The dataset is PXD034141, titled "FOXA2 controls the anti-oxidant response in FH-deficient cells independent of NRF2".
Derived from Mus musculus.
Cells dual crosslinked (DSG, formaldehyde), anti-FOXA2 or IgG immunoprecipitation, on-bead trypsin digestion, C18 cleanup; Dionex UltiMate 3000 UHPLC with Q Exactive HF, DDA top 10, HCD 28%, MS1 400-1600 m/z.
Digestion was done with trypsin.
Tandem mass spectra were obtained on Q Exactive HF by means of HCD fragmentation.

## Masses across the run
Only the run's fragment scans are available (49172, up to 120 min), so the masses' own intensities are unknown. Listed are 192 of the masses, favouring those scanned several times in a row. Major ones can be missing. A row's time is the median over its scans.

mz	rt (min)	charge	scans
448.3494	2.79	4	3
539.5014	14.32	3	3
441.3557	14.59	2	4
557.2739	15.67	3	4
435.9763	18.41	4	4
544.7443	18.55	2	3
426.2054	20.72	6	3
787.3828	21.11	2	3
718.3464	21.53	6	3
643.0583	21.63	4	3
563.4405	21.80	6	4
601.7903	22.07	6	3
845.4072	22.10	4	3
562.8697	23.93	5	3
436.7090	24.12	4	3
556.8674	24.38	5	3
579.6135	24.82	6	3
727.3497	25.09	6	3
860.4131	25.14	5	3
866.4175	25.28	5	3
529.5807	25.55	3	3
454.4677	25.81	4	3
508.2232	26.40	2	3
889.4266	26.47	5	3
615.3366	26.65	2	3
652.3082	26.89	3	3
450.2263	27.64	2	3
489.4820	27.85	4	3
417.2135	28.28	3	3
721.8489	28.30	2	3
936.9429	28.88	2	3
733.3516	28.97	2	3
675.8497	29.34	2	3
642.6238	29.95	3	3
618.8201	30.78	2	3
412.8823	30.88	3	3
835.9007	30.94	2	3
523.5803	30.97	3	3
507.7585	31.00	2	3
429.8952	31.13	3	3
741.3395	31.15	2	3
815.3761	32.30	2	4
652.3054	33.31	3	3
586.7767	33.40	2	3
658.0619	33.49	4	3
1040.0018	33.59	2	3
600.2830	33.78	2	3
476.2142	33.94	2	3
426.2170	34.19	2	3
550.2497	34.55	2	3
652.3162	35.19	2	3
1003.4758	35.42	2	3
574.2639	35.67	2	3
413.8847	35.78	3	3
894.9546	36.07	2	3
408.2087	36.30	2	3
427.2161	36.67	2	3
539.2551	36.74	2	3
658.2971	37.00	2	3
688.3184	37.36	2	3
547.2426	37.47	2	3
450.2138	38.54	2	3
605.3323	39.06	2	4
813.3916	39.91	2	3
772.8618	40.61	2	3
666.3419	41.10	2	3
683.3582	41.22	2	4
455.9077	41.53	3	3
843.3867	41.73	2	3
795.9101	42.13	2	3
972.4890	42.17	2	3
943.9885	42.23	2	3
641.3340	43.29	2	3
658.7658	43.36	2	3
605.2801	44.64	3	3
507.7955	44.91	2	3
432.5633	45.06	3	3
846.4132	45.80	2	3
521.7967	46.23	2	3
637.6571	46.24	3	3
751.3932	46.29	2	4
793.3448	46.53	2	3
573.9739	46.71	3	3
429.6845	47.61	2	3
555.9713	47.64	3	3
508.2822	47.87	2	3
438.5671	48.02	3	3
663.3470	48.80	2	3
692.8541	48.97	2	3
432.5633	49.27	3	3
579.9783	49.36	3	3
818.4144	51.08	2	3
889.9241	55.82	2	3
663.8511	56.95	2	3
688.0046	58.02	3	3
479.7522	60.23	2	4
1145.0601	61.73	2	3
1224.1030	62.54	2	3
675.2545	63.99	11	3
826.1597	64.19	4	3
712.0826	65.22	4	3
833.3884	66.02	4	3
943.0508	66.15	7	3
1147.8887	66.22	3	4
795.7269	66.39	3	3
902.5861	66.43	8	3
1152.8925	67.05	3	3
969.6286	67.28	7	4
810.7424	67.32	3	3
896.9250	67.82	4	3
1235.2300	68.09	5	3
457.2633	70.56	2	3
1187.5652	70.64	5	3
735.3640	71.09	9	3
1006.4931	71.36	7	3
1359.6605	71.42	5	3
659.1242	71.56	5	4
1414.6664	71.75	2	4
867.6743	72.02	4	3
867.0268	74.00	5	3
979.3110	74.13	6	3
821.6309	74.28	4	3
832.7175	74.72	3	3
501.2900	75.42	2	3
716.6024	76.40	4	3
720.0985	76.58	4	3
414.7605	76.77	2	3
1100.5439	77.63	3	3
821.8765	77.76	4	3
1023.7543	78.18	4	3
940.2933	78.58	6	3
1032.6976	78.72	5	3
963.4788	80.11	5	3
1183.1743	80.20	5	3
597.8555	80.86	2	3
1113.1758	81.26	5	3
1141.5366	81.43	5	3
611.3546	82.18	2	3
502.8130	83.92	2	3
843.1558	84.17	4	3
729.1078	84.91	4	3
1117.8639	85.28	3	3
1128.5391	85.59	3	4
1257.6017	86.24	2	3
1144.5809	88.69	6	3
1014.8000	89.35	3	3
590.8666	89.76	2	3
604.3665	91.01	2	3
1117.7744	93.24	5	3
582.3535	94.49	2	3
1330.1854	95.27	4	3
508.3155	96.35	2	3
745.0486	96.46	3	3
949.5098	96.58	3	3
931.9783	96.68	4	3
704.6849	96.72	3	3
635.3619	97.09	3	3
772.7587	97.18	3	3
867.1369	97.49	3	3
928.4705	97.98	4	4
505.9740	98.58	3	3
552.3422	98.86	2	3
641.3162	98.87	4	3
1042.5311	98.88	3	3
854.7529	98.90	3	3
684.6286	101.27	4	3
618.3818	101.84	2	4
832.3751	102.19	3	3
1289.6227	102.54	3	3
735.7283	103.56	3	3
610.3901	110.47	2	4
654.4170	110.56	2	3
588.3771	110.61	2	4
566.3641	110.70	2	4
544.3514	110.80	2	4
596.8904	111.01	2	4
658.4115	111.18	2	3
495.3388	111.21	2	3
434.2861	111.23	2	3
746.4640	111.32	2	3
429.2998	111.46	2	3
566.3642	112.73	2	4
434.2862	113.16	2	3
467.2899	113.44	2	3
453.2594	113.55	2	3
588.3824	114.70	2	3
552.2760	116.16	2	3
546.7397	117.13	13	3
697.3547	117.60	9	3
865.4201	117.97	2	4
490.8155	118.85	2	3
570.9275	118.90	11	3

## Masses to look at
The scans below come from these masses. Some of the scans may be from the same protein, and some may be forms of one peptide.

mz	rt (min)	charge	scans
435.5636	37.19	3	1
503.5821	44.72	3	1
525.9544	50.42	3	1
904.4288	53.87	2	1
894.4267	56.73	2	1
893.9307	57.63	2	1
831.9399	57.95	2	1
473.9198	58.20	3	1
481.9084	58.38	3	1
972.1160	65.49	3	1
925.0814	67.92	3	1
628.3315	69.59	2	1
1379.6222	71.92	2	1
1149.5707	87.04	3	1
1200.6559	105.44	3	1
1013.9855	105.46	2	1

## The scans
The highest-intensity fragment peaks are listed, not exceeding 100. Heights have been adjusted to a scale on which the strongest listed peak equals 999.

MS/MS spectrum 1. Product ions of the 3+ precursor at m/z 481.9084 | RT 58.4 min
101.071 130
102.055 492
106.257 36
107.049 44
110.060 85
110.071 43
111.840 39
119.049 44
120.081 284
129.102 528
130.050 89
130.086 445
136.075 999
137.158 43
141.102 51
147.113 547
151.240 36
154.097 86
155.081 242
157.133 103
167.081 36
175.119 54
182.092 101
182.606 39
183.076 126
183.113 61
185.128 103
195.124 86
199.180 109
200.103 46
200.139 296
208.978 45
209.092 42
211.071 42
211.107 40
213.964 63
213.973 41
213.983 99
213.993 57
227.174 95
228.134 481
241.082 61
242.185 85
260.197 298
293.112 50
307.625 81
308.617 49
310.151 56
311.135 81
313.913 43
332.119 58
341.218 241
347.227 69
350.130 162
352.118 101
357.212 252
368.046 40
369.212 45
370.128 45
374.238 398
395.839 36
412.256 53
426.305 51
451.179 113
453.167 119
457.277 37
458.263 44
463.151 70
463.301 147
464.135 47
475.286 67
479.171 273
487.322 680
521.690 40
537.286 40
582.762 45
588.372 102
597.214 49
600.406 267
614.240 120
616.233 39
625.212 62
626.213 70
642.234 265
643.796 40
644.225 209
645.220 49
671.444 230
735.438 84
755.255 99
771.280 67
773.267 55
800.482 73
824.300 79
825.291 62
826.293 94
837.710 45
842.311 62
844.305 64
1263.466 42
Best match: QAQEYEALLNIK with an aluminium ion in place of three protons (+23.958 Da) (unlocalised), good
Matched peaks: immonium Y (136.08), y4+ (487.32), y1+ (147.11), y1-H2O+ (129.10), immonium E (102.06), internal LN (228.13), y1-NH3+ (130.09), y3+ (374.24), y2+ (260.20), internal LN-CO (200.14), y5+ (600.41), y3-NH3+ (357.21), internal LLN (341.22), y6+ (671.44), b5+ (644.23), a1+ (101.07), b2-NH3+ (183.08), internal LL-CO (199.18), internal AL (185.13), internal AL-CO (157.13), b2-H2O+ (182.09), b6-H2O+ (755.26), internal LL (227.17), b7-H2O+ (826.29), y2-H2O+ (242.19), b3-NH3+ (311.14), y7+ (800.48), b5-H2O+ (626.21), b4-H2O+ (463.15), b7+ (844.31), b3-H2O+ (310.15), b6+ (773.27), internal ALLN (412.26), internal YE (293.11), b4-NH3+ (464.14), b2+ (200.10), a5+ (616.23)

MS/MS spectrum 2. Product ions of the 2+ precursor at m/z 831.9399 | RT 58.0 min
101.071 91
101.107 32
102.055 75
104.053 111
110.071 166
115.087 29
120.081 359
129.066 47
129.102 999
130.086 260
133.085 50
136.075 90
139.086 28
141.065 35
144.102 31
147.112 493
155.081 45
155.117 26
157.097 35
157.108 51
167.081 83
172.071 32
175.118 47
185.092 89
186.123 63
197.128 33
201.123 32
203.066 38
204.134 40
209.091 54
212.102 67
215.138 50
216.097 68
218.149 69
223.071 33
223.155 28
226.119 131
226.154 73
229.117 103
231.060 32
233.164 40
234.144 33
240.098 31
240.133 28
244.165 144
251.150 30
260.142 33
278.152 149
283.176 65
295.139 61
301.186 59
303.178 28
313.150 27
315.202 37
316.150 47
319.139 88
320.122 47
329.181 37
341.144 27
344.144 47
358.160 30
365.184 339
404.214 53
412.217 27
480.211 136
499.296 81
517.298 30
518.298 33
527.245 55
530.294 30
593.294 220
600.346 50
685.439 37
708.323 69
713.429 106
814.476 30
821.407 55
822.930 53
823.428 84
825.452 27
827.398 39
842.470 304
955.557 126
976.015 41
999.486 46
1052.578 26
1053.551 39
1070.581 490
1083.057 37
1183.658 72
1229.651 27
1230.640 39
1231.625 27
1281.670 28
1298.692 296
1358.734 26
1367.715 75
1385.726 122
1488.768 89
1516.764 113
Best match: RTLQTLEIDLDSMK, firm
Matched peaks: y1-H2O+ (129.10), y1+ (147.11), b9+ (1070.58), y3+ (365.18), b7+ (842.47), b11+ (1298.69), y1-NH3+ (130.09), y5+ (593.29), y2+ (278.15), y4+ (480.21), b8+ (955.56), b12+ (1385.73), b13+ (1516.76), immonium M (104.05), b6+ (713.43), internal ID (229.12), immonium Q (101.07), y13-H2O+ (1488.77), precursor-NH3++ (823.43), b4+ (499.30), immonium E (102.06), b12-H2O+ (1367.72), b10+ (1183.66), y6+ (708.32), y7+ (821.41), precursor-H2O++ (822.93), internal TL (215.14), b5+ (600.35), internal DLD (344.14), internal LDS (316.15), b9-NH3+ (1053.55), internal DS (203.07), internal TL-H2O (197.13), y2-H2O+ (260.14), immonium K (101.11), internal ID-CO (201.12), internal EID (358.16), a7+ (814.48), b11-NH3+ (1281.67), b7-NH3+ (825.45), b9-H2O+ (1052.58)

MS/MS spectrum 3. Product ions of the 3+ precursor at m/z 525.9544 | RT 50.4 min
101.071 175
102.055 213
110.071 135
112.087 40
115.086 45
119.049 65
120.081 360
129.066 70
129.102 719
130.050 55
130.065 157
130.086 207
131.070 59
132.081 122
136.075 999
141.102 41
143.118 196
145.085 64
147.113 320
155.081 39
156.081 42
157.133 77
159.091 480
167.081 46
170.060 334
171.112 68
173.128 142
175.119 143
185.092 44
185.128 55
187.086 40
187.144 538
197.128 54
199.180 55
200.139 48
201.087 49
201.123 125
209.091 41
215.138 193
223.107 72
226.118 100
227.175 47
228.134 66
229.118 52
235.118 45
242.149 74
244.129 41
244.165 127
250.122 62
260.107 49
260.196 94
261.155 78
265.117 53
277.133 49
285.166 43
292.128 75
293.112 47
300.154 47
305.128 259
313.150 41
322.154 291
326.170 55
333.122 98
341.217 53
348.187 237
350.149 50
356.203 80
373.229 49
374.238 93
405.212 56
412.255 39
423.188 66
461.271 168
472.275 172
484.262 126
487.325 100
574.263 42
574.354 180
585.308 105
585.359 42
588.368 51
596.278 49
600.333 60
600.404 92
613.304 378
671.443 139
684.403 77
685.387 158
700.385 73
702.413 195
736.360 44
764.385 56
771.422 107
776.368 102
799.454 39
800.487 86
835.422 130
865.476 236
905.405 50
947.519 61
Relative to scan 1, the neutral mass is about 132.14 Da heavier. Recurring here: scan 1's y1+, y2+, y3+, y4+, y5+, y6+ and y7+. Moved by the same mass: scan 1's b5+ to 776.37 (b6+ here), b6+ to 905.41 (b7+ here).
Best match: RQAQEYEALLNIK, firm
Matched peaks: immonium Y (136.08), y1-H2O+ (129.10), b5+ (613.30), y1+ (147.11), immonium E (102.06), y1-NH3+ (130.09), immonium Q (101.07), y6+ (671.44), y4++ (244.17), b4+ (484.26), a5+ (585.31), b6+ (776.37), y4+ (487.33), y2+ (260.20), y3+ (374.24), y5+ (600.40), y7+ (800.49), b3+ (356.20), internal LLN (341.22), b7+ (905.41), b5-NH3+ (596.28), b2+ (285.17), immonium R-NH3 (112.09), internal ALLN (412.26)

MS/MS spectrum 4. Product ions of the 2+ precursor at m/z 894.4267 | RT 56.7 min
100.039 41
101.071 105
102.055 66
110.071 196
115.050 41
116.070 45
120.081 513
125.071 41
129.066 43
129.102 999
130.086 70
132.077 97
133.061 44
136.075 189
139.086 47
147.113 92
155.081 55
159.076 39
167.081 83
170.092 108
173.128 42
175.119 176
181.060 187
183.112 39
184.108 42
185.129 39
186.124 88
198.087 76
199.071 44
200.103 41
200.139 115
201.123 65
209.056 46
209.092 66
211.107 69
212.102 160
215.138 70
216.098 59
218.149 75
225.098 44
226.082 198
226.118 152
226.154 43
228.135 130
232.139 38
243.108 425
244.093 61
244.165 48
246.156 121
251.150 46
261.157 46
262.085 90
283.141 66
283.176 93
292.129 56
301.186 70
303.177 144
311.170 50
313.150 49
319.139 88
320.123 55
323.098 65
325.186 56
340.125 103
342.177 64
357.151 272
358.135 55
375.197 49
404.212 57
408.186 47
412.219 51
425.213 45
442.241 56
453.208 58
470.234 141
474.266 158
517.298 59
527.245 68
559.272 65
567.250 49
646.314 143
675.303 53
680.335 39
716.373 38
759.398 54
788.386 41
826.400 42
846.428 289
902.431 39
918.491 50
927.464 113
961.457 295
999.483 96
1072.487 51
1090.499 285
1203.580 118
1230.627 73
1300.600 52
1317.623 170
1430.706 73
Best match: NQNINLEN[Deamidated]SLGDVEAR via the M+1 peak, good
Matched peaks: b2+ (243.11), y9+ (961.46), y8+ (846.43), y10+ (1090.50), b3+ (357.15), b2-NH3+ (226.08), y1+ (175.12), y12+ (1317.62), y4+ (474.27), y6+ (646.31), b4+ (470.23), y2+ (246.16), y11+ (1203.58), immonium Q (101.07), b3-NH3+ (340.13), y13+ (1430.71), immonium E (102.06), internal NIN (342.18), b4-NH3+ (453.21), a4+ (442.24), y7+ (759.40), y12-NH3+ (1300.60), y10-H2O+ (1072.49), b5-NH3+ (567.25), y3+ (375.20), b2-H2O+ (225.10), b7+ (826.40), b6-NH3+ (680.34)

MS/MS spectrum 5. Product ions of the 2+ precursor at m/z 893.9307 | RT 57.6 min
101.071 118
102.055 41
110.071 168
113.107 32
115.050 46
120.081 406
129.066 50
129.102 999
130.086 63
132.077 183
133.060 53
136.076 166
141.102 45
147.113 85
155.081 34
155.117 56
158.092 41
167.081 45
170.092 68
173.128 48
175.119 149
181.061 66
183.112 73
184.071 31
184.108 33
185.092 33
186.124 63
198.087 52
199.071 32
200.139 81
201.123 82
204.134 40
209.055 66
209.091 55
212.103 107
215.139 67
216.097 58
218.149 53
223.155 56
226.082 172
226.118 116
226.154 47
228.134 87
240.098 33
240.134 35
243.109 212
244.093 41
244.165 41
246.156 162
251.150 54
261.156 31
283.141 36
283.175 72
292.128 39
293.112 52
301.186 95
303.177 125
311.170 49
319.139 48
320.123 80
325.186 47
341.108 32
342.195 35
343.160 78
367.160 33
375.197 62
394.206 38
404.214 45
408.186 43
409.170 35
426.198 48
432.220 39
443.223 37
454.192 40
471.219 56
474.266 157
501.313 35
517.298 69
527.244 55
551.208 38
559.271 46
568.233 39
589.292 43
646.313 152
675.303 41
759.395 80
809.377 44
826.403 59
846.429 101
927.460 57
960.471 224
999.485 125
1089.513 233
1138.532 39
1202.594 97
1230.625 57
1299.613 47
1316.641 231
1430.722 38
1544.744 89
Best match: NQN[Deamidated]INLENSLGDVEAR, firm
Matched peaks: y10+ (1089.51), y12+ (1316.64), y9+ (960.47), b2+ (243.11), b2-NH3+ (226.08), y2+ (246.16), y4+ (474.27), y6+ (646.31), y1+ (175.12), immonium Q (101.07), y8+ (846.43), y11+ (1202.59), y14+ (1544.74), y7+ (759.40), internal N[Deamidated]IN (343.16), y3+ (375.20), b4+ (471.22), y12-NH3+ (1299.61), b7-H2O+ (809.38), y5+ (589.29), immonium E (102.06), y1-NH3+ (158.09), b4-NH3+ (454.19), b5-NH3+ (568.23), a4+ (443.22), b3-NH3+ (341.11)

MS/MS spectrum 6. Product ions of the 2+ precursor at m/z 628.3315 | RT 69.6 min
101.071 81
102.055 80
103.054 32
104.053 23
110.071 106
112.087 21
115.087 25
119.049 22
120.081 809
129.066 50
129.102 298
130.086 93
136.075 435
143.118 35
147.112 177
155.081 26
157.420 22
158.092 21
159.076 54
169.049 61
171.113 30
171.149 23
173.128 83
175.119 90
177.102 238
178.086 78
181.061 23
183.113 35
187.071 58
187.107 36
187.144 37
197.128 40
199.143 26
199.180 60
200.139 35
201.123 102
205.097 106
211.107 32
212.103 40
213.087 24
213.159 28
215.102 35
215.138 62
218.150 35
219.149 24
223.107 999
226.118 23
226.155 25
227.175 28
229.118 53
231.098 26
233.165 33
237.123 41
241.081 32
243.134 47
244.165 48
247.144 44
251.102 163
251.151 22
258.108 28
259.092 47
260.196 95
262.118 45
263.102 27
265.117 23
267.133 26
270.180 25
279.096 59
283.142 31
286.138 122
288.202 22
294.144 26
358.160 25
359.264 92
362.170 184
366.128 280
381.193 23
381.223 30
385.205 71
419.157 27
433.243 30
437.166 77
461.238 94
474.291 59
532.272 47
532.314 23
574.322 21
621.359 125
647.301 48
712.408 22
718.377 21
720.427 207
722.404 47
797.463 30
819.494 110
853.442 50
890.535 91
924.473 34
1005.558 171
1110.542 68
Best match: SYDAVVFDVLK, firm
Matched peaks: a2+ (223.11), immonium F (120.08), immonium Y (136.08), y1-H2O+ (129.10), b3+ (366.13), y6+ (720.43), internal VFD (362.17), y1+ (147.11), y9+ (1005.56), b2+ (251.10), y5+ (621.36), internal DAV (286.14), y7+ (819.49), y2+ (260.20), internal VVFD (461.24), y1-NH3+ (130.09), y3+ (359.26), y8+ (890.54), b4+ (437.17), internal DAVV (385.21), y4+ (474.29), internal YD (279.10), internal DA (187.07), internal DA-CO (159.08), internal VF (247.14), internal DV-CO (187.11), internal AV-CO (143.12), internal DV (215.10), internal AV (171.11), internal VL (213.16), internal FD (263.10), b4-H2O+ (419.16), internal VV (199.14), internal AVV (270.18), internal VF-CO (219.15), internal VV-CO (171.15)

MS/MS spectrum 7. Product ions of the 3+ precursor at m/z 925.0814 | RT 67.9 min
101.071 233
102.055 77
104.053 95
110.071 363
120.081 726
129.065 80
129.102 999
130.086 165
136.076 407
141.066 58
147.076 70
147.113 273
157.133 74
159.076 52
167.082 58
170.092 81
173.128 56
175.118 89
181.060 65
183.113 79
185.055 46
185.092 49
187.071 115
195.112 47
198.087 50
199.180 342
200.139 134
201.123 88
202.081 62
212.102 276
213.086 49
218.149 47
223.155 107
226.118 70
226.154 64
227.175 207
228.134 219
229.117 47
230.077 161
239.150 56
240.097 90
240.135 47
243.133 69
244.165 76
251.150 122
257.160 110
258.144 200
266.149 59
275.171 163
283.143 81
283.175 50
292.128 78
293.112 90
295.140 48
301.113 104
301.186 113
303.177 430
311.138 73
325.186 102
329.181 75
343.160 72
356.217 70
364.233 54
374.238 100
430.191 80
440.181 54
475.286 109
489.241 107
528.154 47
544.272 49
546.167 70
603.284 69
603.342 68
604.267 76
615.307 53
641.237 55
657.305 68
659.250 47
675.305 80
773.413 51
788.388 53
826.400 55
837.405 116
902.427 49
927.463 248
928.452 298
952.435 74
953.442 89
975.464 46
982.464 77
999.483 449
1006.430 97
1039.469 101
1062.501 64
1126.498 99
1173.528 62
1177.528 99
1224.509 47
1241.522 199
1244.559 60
Best match: LLEDGEDFSLNDALDSSN[Deamidated]SM[Oxidation]QTVQK, firm
Matched peaks: y1-H2O+ (129.10), immonium F (120.08), a2+ (199.18), y1+ (147.11), immonium Q (101.07), b2+ (227.18), y2-NH3+ (258.14), y11+ (1241.52), y1-NH3+ (130.09), y2+ (275.17), y7+ (837.41), y2-H2O+ (257.16), y4+ (475.29), internal NDA (301.11), y9+ (1039.47), y3+ (374.24), y11-CH4SO+ (1177.53), y10+ (1126.50), b9+ (1006.43), immonium M (104.05), y8+ 13C (953.44), internal SLND (430.19), immonium E (102.06), internal QTV (329.18), y8+ (952.44), internal LND (343.16), b3+ (356.22), y5+ (603.34), b6+ (657.31), y10-CH4SO+ (1062.50), y7-CH4SO+ (773.41), y11-NH3+ (1224.51), y9-CH4SO+ (975.46)

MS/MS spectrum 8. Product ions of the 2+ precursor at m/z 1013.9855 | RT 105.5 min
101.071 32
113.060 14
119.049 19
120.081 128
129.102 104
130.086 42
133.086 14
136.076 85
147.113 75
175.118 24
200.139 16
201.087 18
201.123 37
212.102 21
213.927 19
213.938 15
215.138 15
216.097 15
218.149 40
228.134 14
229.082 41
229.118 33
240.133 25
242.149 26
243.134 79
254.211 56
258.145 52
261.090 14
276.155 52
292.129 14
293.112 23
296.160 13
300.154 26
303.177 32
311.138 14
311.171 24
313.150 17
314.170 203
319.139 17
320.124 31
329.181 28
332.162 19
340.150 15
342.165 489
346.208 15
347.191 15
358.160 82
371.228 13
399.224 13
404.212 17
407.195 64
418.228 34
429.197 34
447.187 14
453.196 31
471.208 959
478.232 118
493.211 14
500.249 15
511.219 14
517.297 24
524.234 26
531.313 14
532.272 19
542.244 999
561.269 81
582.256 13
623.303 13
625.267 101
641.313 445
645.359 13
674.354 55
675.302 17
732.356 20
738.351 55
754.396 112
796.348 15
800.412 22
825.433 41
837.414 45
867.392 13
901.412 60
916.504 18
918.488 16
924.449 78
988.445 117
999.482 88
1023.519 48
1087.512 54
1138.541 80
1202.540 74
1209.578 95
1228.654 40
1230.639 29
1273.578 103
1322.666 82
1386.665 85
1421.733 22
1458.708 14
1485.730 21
Best match: [Acetyl]-ADLEAVLADVSYLM[Oxidation]AMEK, firm
Matched peaks: b5+ (542.24), b4+ (471.21), b3+ (342.17), b6+ (641.31), a3+ (314.17), y4+ (478.23), y8+ (988.45), b7+ (754.40), y1-H2O+ (129.10), y11+ (1273.58), y5+ (625.27), y11-CH4SO+ (1209.58), y12+ (1386.67), immonium Y (136.08), internal DLE (358.16), y12-CH4SO+ (1322.67), y5-CH4SO+ (561.27), y10-CH4SO+ (1138.54), internal LE (243.13), y8-CH4SO+ (924.45), y1+ (147.11), y10+ (1202.54), y3+ (407.20), y7+ (901.41), y6-CH4SO+ (674.35), y6+ (738.35), y9+ (1087.51), y2+ (276.16), y2-H2O+ (258.15), y9-CH4SO+ (1023.52), y7-CH4SO+ (837.41), y1-NH3+ (130.09), b2+ (229.08), b8+ (825.43), internal DL-CO (201.12), internal DLEA (429.20), internal DL (229.12), b4-H2O+ (453.20), b5-H2O+ (524.23), internal EAV (300.15), y13-CH4SO+ (1421.73), y13+ (1485.73), internal LM[Oxidation]A (332.16), a2+ (201.09), internal DLE-H2O (340.15), internal LE-CO (215.14), internal ME (261.09), internal SYLM[Oxidation] (511.22), internal VLAD (399.22), b6-H2O+ (623.30)

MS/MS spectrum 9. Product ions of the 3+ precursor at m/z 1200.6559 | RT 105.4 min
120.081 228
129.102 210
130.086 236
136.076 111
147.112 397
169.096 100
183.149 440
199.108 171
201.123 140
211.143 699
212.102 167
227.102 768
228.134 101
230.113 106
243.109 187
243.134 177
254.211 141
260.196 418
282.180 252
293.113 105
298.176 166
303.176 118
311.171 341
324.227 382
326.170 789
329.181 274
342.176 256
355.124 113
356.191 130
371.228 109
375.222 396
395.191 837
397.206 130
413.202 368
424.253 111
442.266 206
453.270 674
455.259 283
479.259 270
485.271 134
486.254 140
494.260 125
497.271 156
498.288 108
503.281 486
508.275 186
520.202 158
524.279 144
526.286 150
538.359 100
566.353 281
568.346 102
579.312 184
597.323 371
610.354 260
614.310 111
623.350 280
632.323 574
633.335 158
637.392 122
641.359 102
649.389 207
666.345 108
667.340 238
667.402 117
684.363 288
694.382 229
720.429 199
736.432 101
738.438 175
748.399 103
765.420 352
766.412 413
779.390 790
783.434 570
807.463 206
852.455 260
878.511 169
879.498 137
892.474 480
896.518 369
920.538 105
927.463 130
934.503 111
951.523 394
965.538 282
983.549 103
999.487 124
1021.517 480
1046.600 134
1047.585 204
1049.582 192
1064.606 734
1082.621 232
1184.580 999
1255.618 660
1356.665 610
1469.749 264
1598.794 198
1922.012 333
Best match: AASVINQVLSVPEVSIAPLLELTAYEIFEQDLK, firm
Matched peaks: y9+ (1184.58), y6+ (779.39), internal VPE (326.17), internal PE (227.10), b11-H2O+ (1064.61), internal PL (211.14), internal PLLE (453.27), y10+ (1255.62), y11+ (1356.67), y5+ (632.32), b8+ (783.43), y4+ (503.28), y8+ (1021.52), y7+ (892.47), internal PL-CO (183.15), y2+ (260.20), b8-NH3+ (766.41), y1+ (147.11), y3+ (375.22), internal PLL (324.23), internal PEVSIA (597.32), b9+ (896.52), internal SVPE (413.20), b8-H2O+ (765.42), b4-H2O+ (311.17), y16+ (1922.01), b7+ (684.36), internal VINQ (455.26), b10-H2O+ (965.54), internal PLLEL (566.35), b4+ (329.18), y12+ (1469.75), internal NQV (342.18), internal IAP (282.18), b7-NH3+ (667.34), y1-NH3+ (130.09), b11+ (1082.62), immonium F (120.08), y1-H2O+ (129.10), b5+ (442.27), y13+ (1598.79), internal NQ (243.11), internal LE (243.13), internal PE-CO (199.11), b9-H2O+ (878.51), b3-H2O+ (212.10), internal FEQD (520.20), internal PEVSI (526.29), y4-NH3+ (486.25), internal LS (201.12), b9-NH3+ (879.50), y4-H2O+ (485.27), internal INQ (356.19), internal PLLELT (667.40), b5-H2O+ (424.25), y5-H2O+ (614.31), immonium Y (136.08), internal ASVI (371.23), b3+ (230.11), internal YE (293.11), b10+ (983.55), internal IN (228.13), internal AP (169.10)

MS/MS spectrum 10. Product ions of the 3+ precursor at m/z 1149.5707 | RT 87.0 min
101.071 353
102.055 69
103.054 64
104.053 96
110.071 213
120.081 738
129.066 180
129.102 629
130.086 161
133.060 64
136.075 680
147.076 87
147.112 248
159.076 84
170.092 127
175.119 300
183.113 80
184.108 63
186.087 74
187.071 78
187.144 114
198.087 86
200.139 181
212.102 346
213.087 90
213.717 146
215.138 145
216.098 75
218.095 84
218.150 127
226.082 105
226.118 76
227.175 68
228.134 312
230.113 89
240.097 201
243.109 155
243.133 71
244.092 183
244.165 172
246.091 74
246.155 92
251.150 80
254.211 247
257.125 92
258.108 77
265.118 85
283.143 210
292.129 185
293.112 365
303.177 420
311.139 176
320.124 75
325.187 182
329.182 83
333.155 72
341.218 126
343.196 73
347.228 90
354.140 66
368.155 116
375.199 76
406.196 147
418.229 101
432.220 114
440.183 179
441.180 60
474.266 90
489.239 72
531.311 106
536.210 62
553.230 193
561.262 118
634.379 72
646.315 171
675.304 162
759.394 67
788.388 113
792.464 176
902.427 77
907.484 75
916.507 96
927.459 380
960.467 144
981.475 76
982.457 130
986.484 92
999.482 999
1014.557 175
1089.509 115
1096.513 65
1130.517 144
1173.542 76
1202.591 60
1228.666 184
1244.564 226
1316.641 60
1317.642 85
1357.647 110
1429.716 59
Best match: RTLQTLEIDLDSM[Oxidation]KNQN[Deamidated]INLENSLGDVEAR, speculative or RTLQTLEIDLDSM[Oxidation]KN[Deamidated]QNINLENSLGDVEAR, speculative or RTLQTLEIDLDSM[Oxidation]KNQNINLENSLGDVEAR via the M+1 peak, speculative or RTLQTLEIDLDSM[Oxidation]KNQ[Deamidated]NINLENSLGDVEAR, speculative
Matched peaks (first sequence): immonium Q (101.07), y1+ (175.12), y6+ (646.32), y9+ (960.47), y10+ (1089.51), immonium M (104.05), y2+ (246.16), y4+ (474.27), y12+ 13C (1317.64), y3+ (375.20), immonium E (102.06), y7+ (759.39), y12+ (1316.64), y11+ (1202.59), y13+ (1429.72)

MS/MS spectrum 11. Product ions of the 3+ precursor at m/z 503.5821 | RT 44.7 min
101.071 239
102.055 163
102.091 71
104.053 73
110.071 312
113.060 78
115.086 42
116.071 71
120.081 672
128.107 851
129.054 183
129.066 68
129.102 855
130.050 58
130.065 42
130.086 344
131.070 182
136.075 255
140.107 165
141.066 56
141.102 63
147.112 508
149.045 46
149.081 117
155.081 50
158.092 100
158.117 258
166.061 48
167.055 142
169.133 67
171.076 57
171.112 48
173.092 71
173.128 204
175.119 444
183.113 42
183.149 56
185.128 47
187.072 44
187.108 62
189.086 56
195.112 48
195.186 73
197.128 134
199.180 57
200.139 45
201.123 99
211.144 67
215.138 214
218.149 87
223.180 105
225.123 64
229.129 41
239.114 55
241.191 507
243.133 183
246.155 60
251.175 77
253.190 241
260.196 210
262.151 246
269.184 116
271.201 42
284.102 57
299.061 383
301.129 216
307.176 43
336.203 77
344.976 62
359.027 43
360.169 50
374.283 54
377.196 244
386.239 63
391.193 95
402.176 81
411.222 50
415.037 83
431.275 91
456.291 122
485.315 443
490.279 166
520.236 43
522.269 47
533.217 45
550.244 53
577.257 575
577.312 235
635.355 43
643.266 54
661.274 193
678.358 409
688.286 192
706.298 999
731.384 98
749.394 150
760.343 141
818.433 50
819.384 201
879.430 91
Best match: YHTMQVATSIMAR, firm
Matched peaks: y1+ (175.12), y6+ (678.36), immonium H (110.07), immonium Y (136.08), y3+ (377.20), immonium Q (101.07), y5+ (577.31), b2+ (301.13), b5+ (661.27), y4+ (490.28), y7+ (749.39), b6+ (760.34), y1-NH3+ (158.09), y7-H2O+ (731.38), b3+ (402.18), immonium M (104.05), y2+ (246.16), b5-H2O+ (643.27), y3-NH3+ (360.17), b4+ (533.22), y2-NH3+ (229.13)

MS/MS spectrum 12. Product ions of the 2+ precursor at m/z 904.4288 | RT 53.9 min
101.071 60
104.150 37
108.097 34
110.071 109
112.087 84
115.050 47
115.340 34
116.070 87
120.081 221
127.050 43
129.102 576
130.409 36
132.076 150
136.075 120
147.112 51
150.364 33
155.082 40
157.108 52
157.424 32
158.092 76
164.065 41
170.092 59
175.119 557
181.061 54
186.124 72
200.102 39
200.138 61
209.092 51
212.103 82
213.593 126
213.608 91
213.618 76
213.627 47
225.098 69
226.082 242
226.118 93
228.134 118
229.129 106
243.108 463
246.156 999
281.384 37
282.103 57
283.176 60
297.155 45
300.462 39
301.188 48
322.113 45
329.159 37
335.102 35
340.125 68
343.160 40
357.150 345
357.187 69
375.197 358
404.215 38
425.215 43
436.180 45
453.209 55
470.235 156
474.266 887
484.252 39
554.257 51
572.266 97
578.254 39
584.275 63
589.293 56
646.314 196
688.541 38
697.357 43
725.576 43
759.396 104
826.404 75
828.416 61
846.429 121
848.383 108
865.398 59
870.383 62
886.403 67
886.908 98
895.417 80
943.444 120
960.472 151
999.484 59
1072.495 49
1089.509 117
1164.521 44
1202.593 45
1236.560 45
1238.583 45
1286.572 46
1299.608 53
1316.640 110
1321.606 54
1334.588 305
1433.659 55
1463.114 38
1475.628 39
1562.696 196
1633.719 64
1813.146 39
Relative to scan 5, this peptide measures about 21.00 Da heavier. Recurring here: scan 5's y2+, y3+, y4+, y5+, y6+, y7+, y8+ and y9+.
Best match: NQNINLENSLGDVEAR, carrying a sodium ion in place of a proton (+21.982 Da) at an undetermined site, good
Matched peaks: y2+ (246.16), y4+ (474.27), y1+ (175.12), b2+ (243.11), y3+ (375.20), b3+ (357.15), b12+ (1334.59), b2-NH3+ (226.08), b14+ (1562.70), y6+ (646.31), b4+ (470.24), y9+ (960.47), y8+ (846.43), y9-NH3+ (943.44), internal NI (228.13), b7+ (848.38), y2-NH3+ (229.13), y7+ (759.40), y5-NH3+ (572.27), immonium R-NH3 (112.09), precursor-H2O++ (895.42), y1-NH3+ (158.09), y3-H2O+ (357.19), b2-H2O+ (225.10), b3-NH3+ (340.13), b5+ (584.28), y8-H2O+ (828.42), internal NI-CO (200.14), immonium Q (101.07), y5+ (589.29), b4-NH3+ (453.21), b13+ (1433.66), y12-NH3+ (1321.61), y1-H2O+ (157.11), b6+ (697.36), a3+ (329.16)

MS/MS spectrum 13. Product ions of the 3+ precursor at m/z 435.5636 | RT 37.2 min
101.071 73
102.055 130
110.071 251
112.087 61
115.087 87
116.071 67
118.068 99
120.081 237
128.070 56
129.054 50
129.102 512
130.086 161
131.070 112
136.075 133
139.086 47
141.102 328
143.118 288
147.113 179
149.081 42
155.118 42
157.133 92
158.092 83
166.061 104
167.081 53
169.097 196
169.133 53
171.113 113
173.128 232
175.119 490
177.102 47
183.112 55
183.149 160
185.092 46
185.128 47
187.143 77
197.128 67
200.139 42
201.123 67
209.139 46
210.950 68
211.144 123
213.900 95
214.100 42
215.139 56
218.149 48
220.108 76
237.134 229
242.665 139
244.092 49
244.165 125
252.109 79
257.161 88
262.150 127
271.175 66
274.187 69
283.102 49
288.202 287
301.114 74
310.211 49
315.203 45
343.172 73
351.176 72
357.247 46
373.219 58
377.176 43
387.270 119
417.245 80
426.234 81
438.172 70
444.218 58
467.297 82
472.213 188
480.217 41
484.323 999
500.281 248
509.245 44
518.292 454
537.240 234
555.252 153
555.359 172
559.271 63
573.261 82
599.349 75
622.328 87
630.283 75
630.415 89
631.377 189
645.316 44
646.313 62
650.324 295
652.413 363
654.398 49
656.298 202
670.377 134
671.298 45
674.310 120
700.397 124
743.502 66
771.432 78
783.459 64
Best match: RDAETTLTELR, firm
Matched peaks: y1+ (175.12), y4+ (518.29), y2+ (288.20), y4-H2O+ (500.28), b6-H2O+ (656.30), y5+ (631.38), b4+ (472.21), b5-H2O+ (555.25), immonium E (102.06), b6+ (674.31), y1-NH3+ (158.09), b5+ (573.26), y3+ (417.25), b3+ (343.17), y2-NH3+ (271.18), a6+ (646.31), immonium R-NH3 (112.09), a4+ (444.22), b9++ (509.25)

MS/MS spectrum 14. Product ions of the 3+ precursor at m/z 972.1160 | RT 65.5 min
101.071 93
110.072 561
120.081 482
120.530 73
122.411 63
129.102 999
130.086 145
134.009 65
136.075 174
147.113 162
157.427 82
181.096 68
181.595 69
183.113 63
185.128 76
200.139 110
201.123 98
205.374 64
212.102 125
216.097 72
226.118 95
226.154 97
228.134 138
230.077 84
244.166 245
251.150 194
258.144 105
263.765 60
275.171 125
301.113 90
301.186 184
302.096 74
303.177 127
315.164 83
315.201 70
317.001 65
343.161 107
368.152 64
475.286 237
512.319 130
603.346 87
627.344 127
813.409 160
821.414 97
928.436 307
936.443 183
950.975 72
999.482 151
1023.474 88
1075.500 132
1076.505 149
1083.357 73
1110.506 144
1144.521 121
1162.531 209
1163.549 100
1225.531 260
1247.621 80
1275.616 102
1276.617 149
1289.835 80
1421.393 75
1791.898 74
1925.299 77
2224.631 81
Best match: RLLEDGEDFSLNDALDSSN[Deamidated]SMQTVQK via the M+1 peak, fair or RLLEDGEDFSLN[Deamidated]DALDSSN[Deamidated]SMQTVQK, speculative
Matched peaks (first sequence): y1-H2O+ (129.10), immonium F (120.08), b8+ (928.44), y11+ (1225.53), y4+ (475.29), b10+ (1162.53), y8+ (936.44), y1+ (147.11), b7+ (813.41), b11+ 13C (1276.62), b9+ 13C (1076.51), y1-NH3+ (130.09), y10+ (1110.51), b9+ (1075.50), b4+ (512.32), b5+ (627.34), y2+ (275.17), b10-H2O+ (1144.52), internal LND (343.16), y2-NH3+ (258.14), b11+ (1275.62), y7+ (821.41), immonium Q (101.07), internal NDA (301.11), y9+ (1023.47), y5+ (603.35), internal SLN (315.16), a11+ (1247.62), internal EDG (302.10)

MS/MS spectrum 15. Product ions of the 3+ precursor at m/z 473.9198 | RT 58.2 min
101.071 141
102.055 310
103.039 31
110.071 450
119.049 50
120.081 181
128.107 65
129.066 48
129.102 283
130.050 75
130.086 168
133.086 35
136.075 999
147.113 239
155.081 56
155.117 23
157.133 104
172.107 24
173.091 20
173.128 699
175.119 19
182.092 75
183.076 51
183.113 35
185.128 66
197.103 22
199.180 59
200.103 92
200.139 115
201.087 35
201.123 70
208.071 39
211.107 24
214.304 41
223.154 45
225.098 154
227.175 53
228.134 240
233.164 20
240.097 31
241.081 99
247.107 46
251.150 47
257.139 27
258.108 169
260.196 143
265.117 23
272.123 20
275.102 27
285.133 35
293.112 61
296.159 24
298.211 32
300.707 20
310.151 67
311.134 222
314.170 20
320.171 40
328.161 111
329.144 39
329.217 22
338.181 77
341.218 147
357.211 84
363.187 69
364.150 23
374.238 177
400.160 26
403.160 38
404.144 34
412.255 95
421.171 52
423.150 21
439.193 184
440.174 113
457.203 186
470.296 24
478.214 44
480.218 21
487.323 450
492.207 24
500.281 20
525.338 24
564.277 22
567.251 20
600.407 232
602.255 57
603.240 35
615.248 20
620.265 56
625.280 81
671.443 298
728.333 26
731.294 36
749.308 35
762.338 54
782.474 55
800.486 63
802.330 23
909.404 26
Relative to scan 1, this peptide measures about 23.97 Da lighter. Shared peaks include that scan's b2+, y1+, y2+, y3+, y4+, y5+, y6+ and y7+. Moved by the same mass: that scan's b5+ to 620.27, b6+ to 749.31.
Best match: QAQEYEALLNIK, firm
Matched peaks: immonium Y (136.08), y4+ (487.32), immonium E (102.06), y6+ (671.44), y1-H2O+ (129.10), internal LN (228.13), y1+ (147.11), y5+ (600.41), b3-NH3+ (311.13), b4+ (457.20), b4-H2O+ (439.19), y3+ (374.24), internal QE (258.11), y1-NH3+ (130.09), internal LLN (341.22), y2+ (260.20), a1+ (101.07), internal LN-CO (200.14), b4-NH3+ (440.17), b3+ (328.16), internal AL-CO (157.13), internal ALLN (412.26), b2+ (200.10), y3-NH3+ (357.21), b2-H2O+ (182.09), b3-H2O+ (310.15), internal AL (185.13), y7+ (800.49), internal EY (293.11), internal LL-CO (199.18), b5-H2O+ (602.26), b5+ (620.27), y7-H2O+ (782.47), internal LL (227.18), internal QEY (421.17), b2-NH3+ (183.08), internal AQE (329.14), internal QEY-H2O (403.16), b6-H2O+ (731.29), internal EA (201.09), b6+ (749.31), b5-NH3+ (603.24), internal ALL (298.21), internal QE-H2O (240.10), internal EY-H2O (275.10), internal EAL-H2O (296.16), internal AQEY (492.21), a2+ (172.11), y4-NH3+ (470.30), internal YEA (364.15), b7-H2O+ (802.33), internal EY-CO (265.12), internal EAL (314.17), y5++ (300.71), internal EA-CO (173.09)

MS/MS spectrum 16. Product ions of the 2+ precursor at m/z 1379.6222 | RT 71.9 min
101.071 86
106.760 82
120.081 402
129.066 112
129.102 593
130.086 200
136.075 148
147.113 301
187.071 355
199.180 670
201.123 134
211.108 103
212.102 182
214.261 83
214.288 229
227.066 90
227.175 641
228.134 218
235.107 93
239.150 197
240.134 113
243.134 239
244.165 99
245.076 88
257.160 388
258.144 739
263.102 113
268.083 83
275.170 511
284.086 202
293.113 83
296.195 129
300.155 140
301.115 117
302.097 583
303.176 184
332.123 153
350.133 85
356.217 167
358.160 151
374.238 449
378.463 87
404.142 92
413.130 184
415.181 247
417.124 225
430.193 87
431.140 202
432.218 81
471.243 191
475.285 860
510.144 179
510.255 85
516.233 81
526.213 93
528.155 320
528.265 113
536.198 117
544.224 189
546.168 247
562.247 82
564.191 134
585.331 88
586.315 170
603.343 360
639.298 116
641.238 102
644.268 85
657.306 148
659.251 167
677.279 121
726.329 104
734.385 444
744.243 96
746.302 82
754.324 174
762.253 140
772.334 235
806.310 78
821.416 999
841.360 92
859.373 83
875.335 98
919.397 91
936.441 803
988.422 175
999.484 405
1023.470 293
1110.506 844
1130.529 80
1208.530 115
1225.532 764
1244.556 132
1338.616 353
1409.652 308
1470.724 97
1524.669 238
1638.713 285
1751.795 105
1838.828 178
Best match: LLEDGEDFSLNDALDSSN[Deamidated]SMQTVQK via the M+1 peak, good
Matched peaks: y7+ (821.42), y4+ (475.29), y10+ (1110.51), y8+ (936.44), y11+ (1225.53), y2-NH3+ (258.14), a2+ (199.18), b2+ (227.18), y1-H2O+ (129.10), internal EDG (302.10), y2+ (275.17), y3+ (374.24), y6+ (734.39), immonium F (120.08), y2-H2O+ (257.16), y5+ (603.34), internal GE (187.07), y12+ (1338.62), y13+ (1409.65), y1+ (147.11), y9+ (1023.47), y15+ (1638.71), internal LEDG (415.18), internal LE (243.13), y14+ (1524.67), b7+ (772.33), internal DGED (417.12), internal LN (228.13), internal EDG-H2O (284.09), internal EDGE (431.14), y1-NH3+ (130.09), b4+ (471.24), y17+ (1838.83), b9-H2O+ (988.42), b7-H2O+ (754.32), y5-NH3+ (586.32), b3+ (356.22), internal DFS-H2O (332.12), internal LED (358.16), b6+ (657.31), internal DAL (300.16), internal SL (201.12), internal NDA (301.12), b6-H2O+ (639.30), b5+ (528.27), internal DF (263.10), y16+ (1751.80), internal FS (235.11), b8+ (919.40), internal ED-H2O (227.07), internal ED (245.08), y5-H2O+ (585.33), internal SLND (430.19), immonium Q (101.07), b5-H2O+ (510.26), internal DFS (350.13)

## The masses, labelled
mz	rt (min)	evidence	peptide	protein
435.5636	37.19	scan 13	RDAETTLTELR	Krt18 (or a close relative)
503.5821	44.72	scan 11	YHTMQVATSIMAR	Noc4l
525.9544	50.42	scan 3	RQAQEYEALLNIK	Krt18 (or a close relative)
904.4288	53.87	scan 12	NQNINLENSLGDVEAR with a sodium ion in place of a proton (+21.982 Da); the site is not settled	Krt18 (or a close relative)
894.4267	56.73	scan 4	NQNINLEN[Deamidated]SLGDVEAR via the M+1 peak	Krt18 (or a close relative)
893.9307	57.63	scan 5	NQN[Deamidated]INLENSLGDVEAR	Krt18 (or a close relative)
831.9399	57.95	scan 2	RTLQTLEIDLDSMK	Krt18 (or a close relative)
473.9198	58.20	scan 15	QAQEYEALLNIK	Krt18 (or a close relative)
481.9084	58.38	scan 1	QAQEYEALLNIK and an aluminium ion in place of three protons (+23.958 Da), position not fixed by the fragments	Krt18 (or a close relative)
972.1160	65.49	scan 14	RLLEDGEDFSLNDALDSSN[Deamidated]SMQTVQK via the M+1 peak (uncertain)	Krt18 (or a close relative)
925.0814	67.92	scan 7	LLEDGEDFSLNDALDSSN[Deamidated]SM[Oxidation]QTVQK	Krt18 (or a close relative)
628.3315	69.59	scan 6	SYDAVVFDVLK	Ralgps1
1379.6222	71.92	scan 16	LLEDGEDFSLNDALDSSN[Deamidated]SMQTVQK via the M+1 peak	Krt18 (or a close relative)
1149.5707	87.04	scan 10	RTLQTLEIDLDSM[Oxidation]KNQN[Deamidated]INLENSLGDVEAR (only a guess)	Krt18 (or a close relative), if the peptide is right
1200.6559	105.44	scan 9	AASVINQVLSVPEVSIAPLLELTAYEIFEQDLK	Noc4l
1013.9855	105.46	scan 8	[Acetyl]-ADLEAVLADVSYLM[Oxidation]AMEK	Grk2 (or a close relative)

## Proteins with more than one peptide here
- Scans 1, 2, 3, 4, 5, 7, 12, 13, 14, 15 and 16: 7 peptides of Keratin, type I cytoskeletal 18 (Krt18, P05784). These scans cover residues 283-323, 351-363 and 375-400 of its 423 residues. Scan 10 may belong here too.
- Scans 9 and 11: 2 peptides of Nucleolar complex protein 4 homolog (Noc4l, Q8BHY2). These scans cover residues 182-194 and 452-484 of its 516 residues.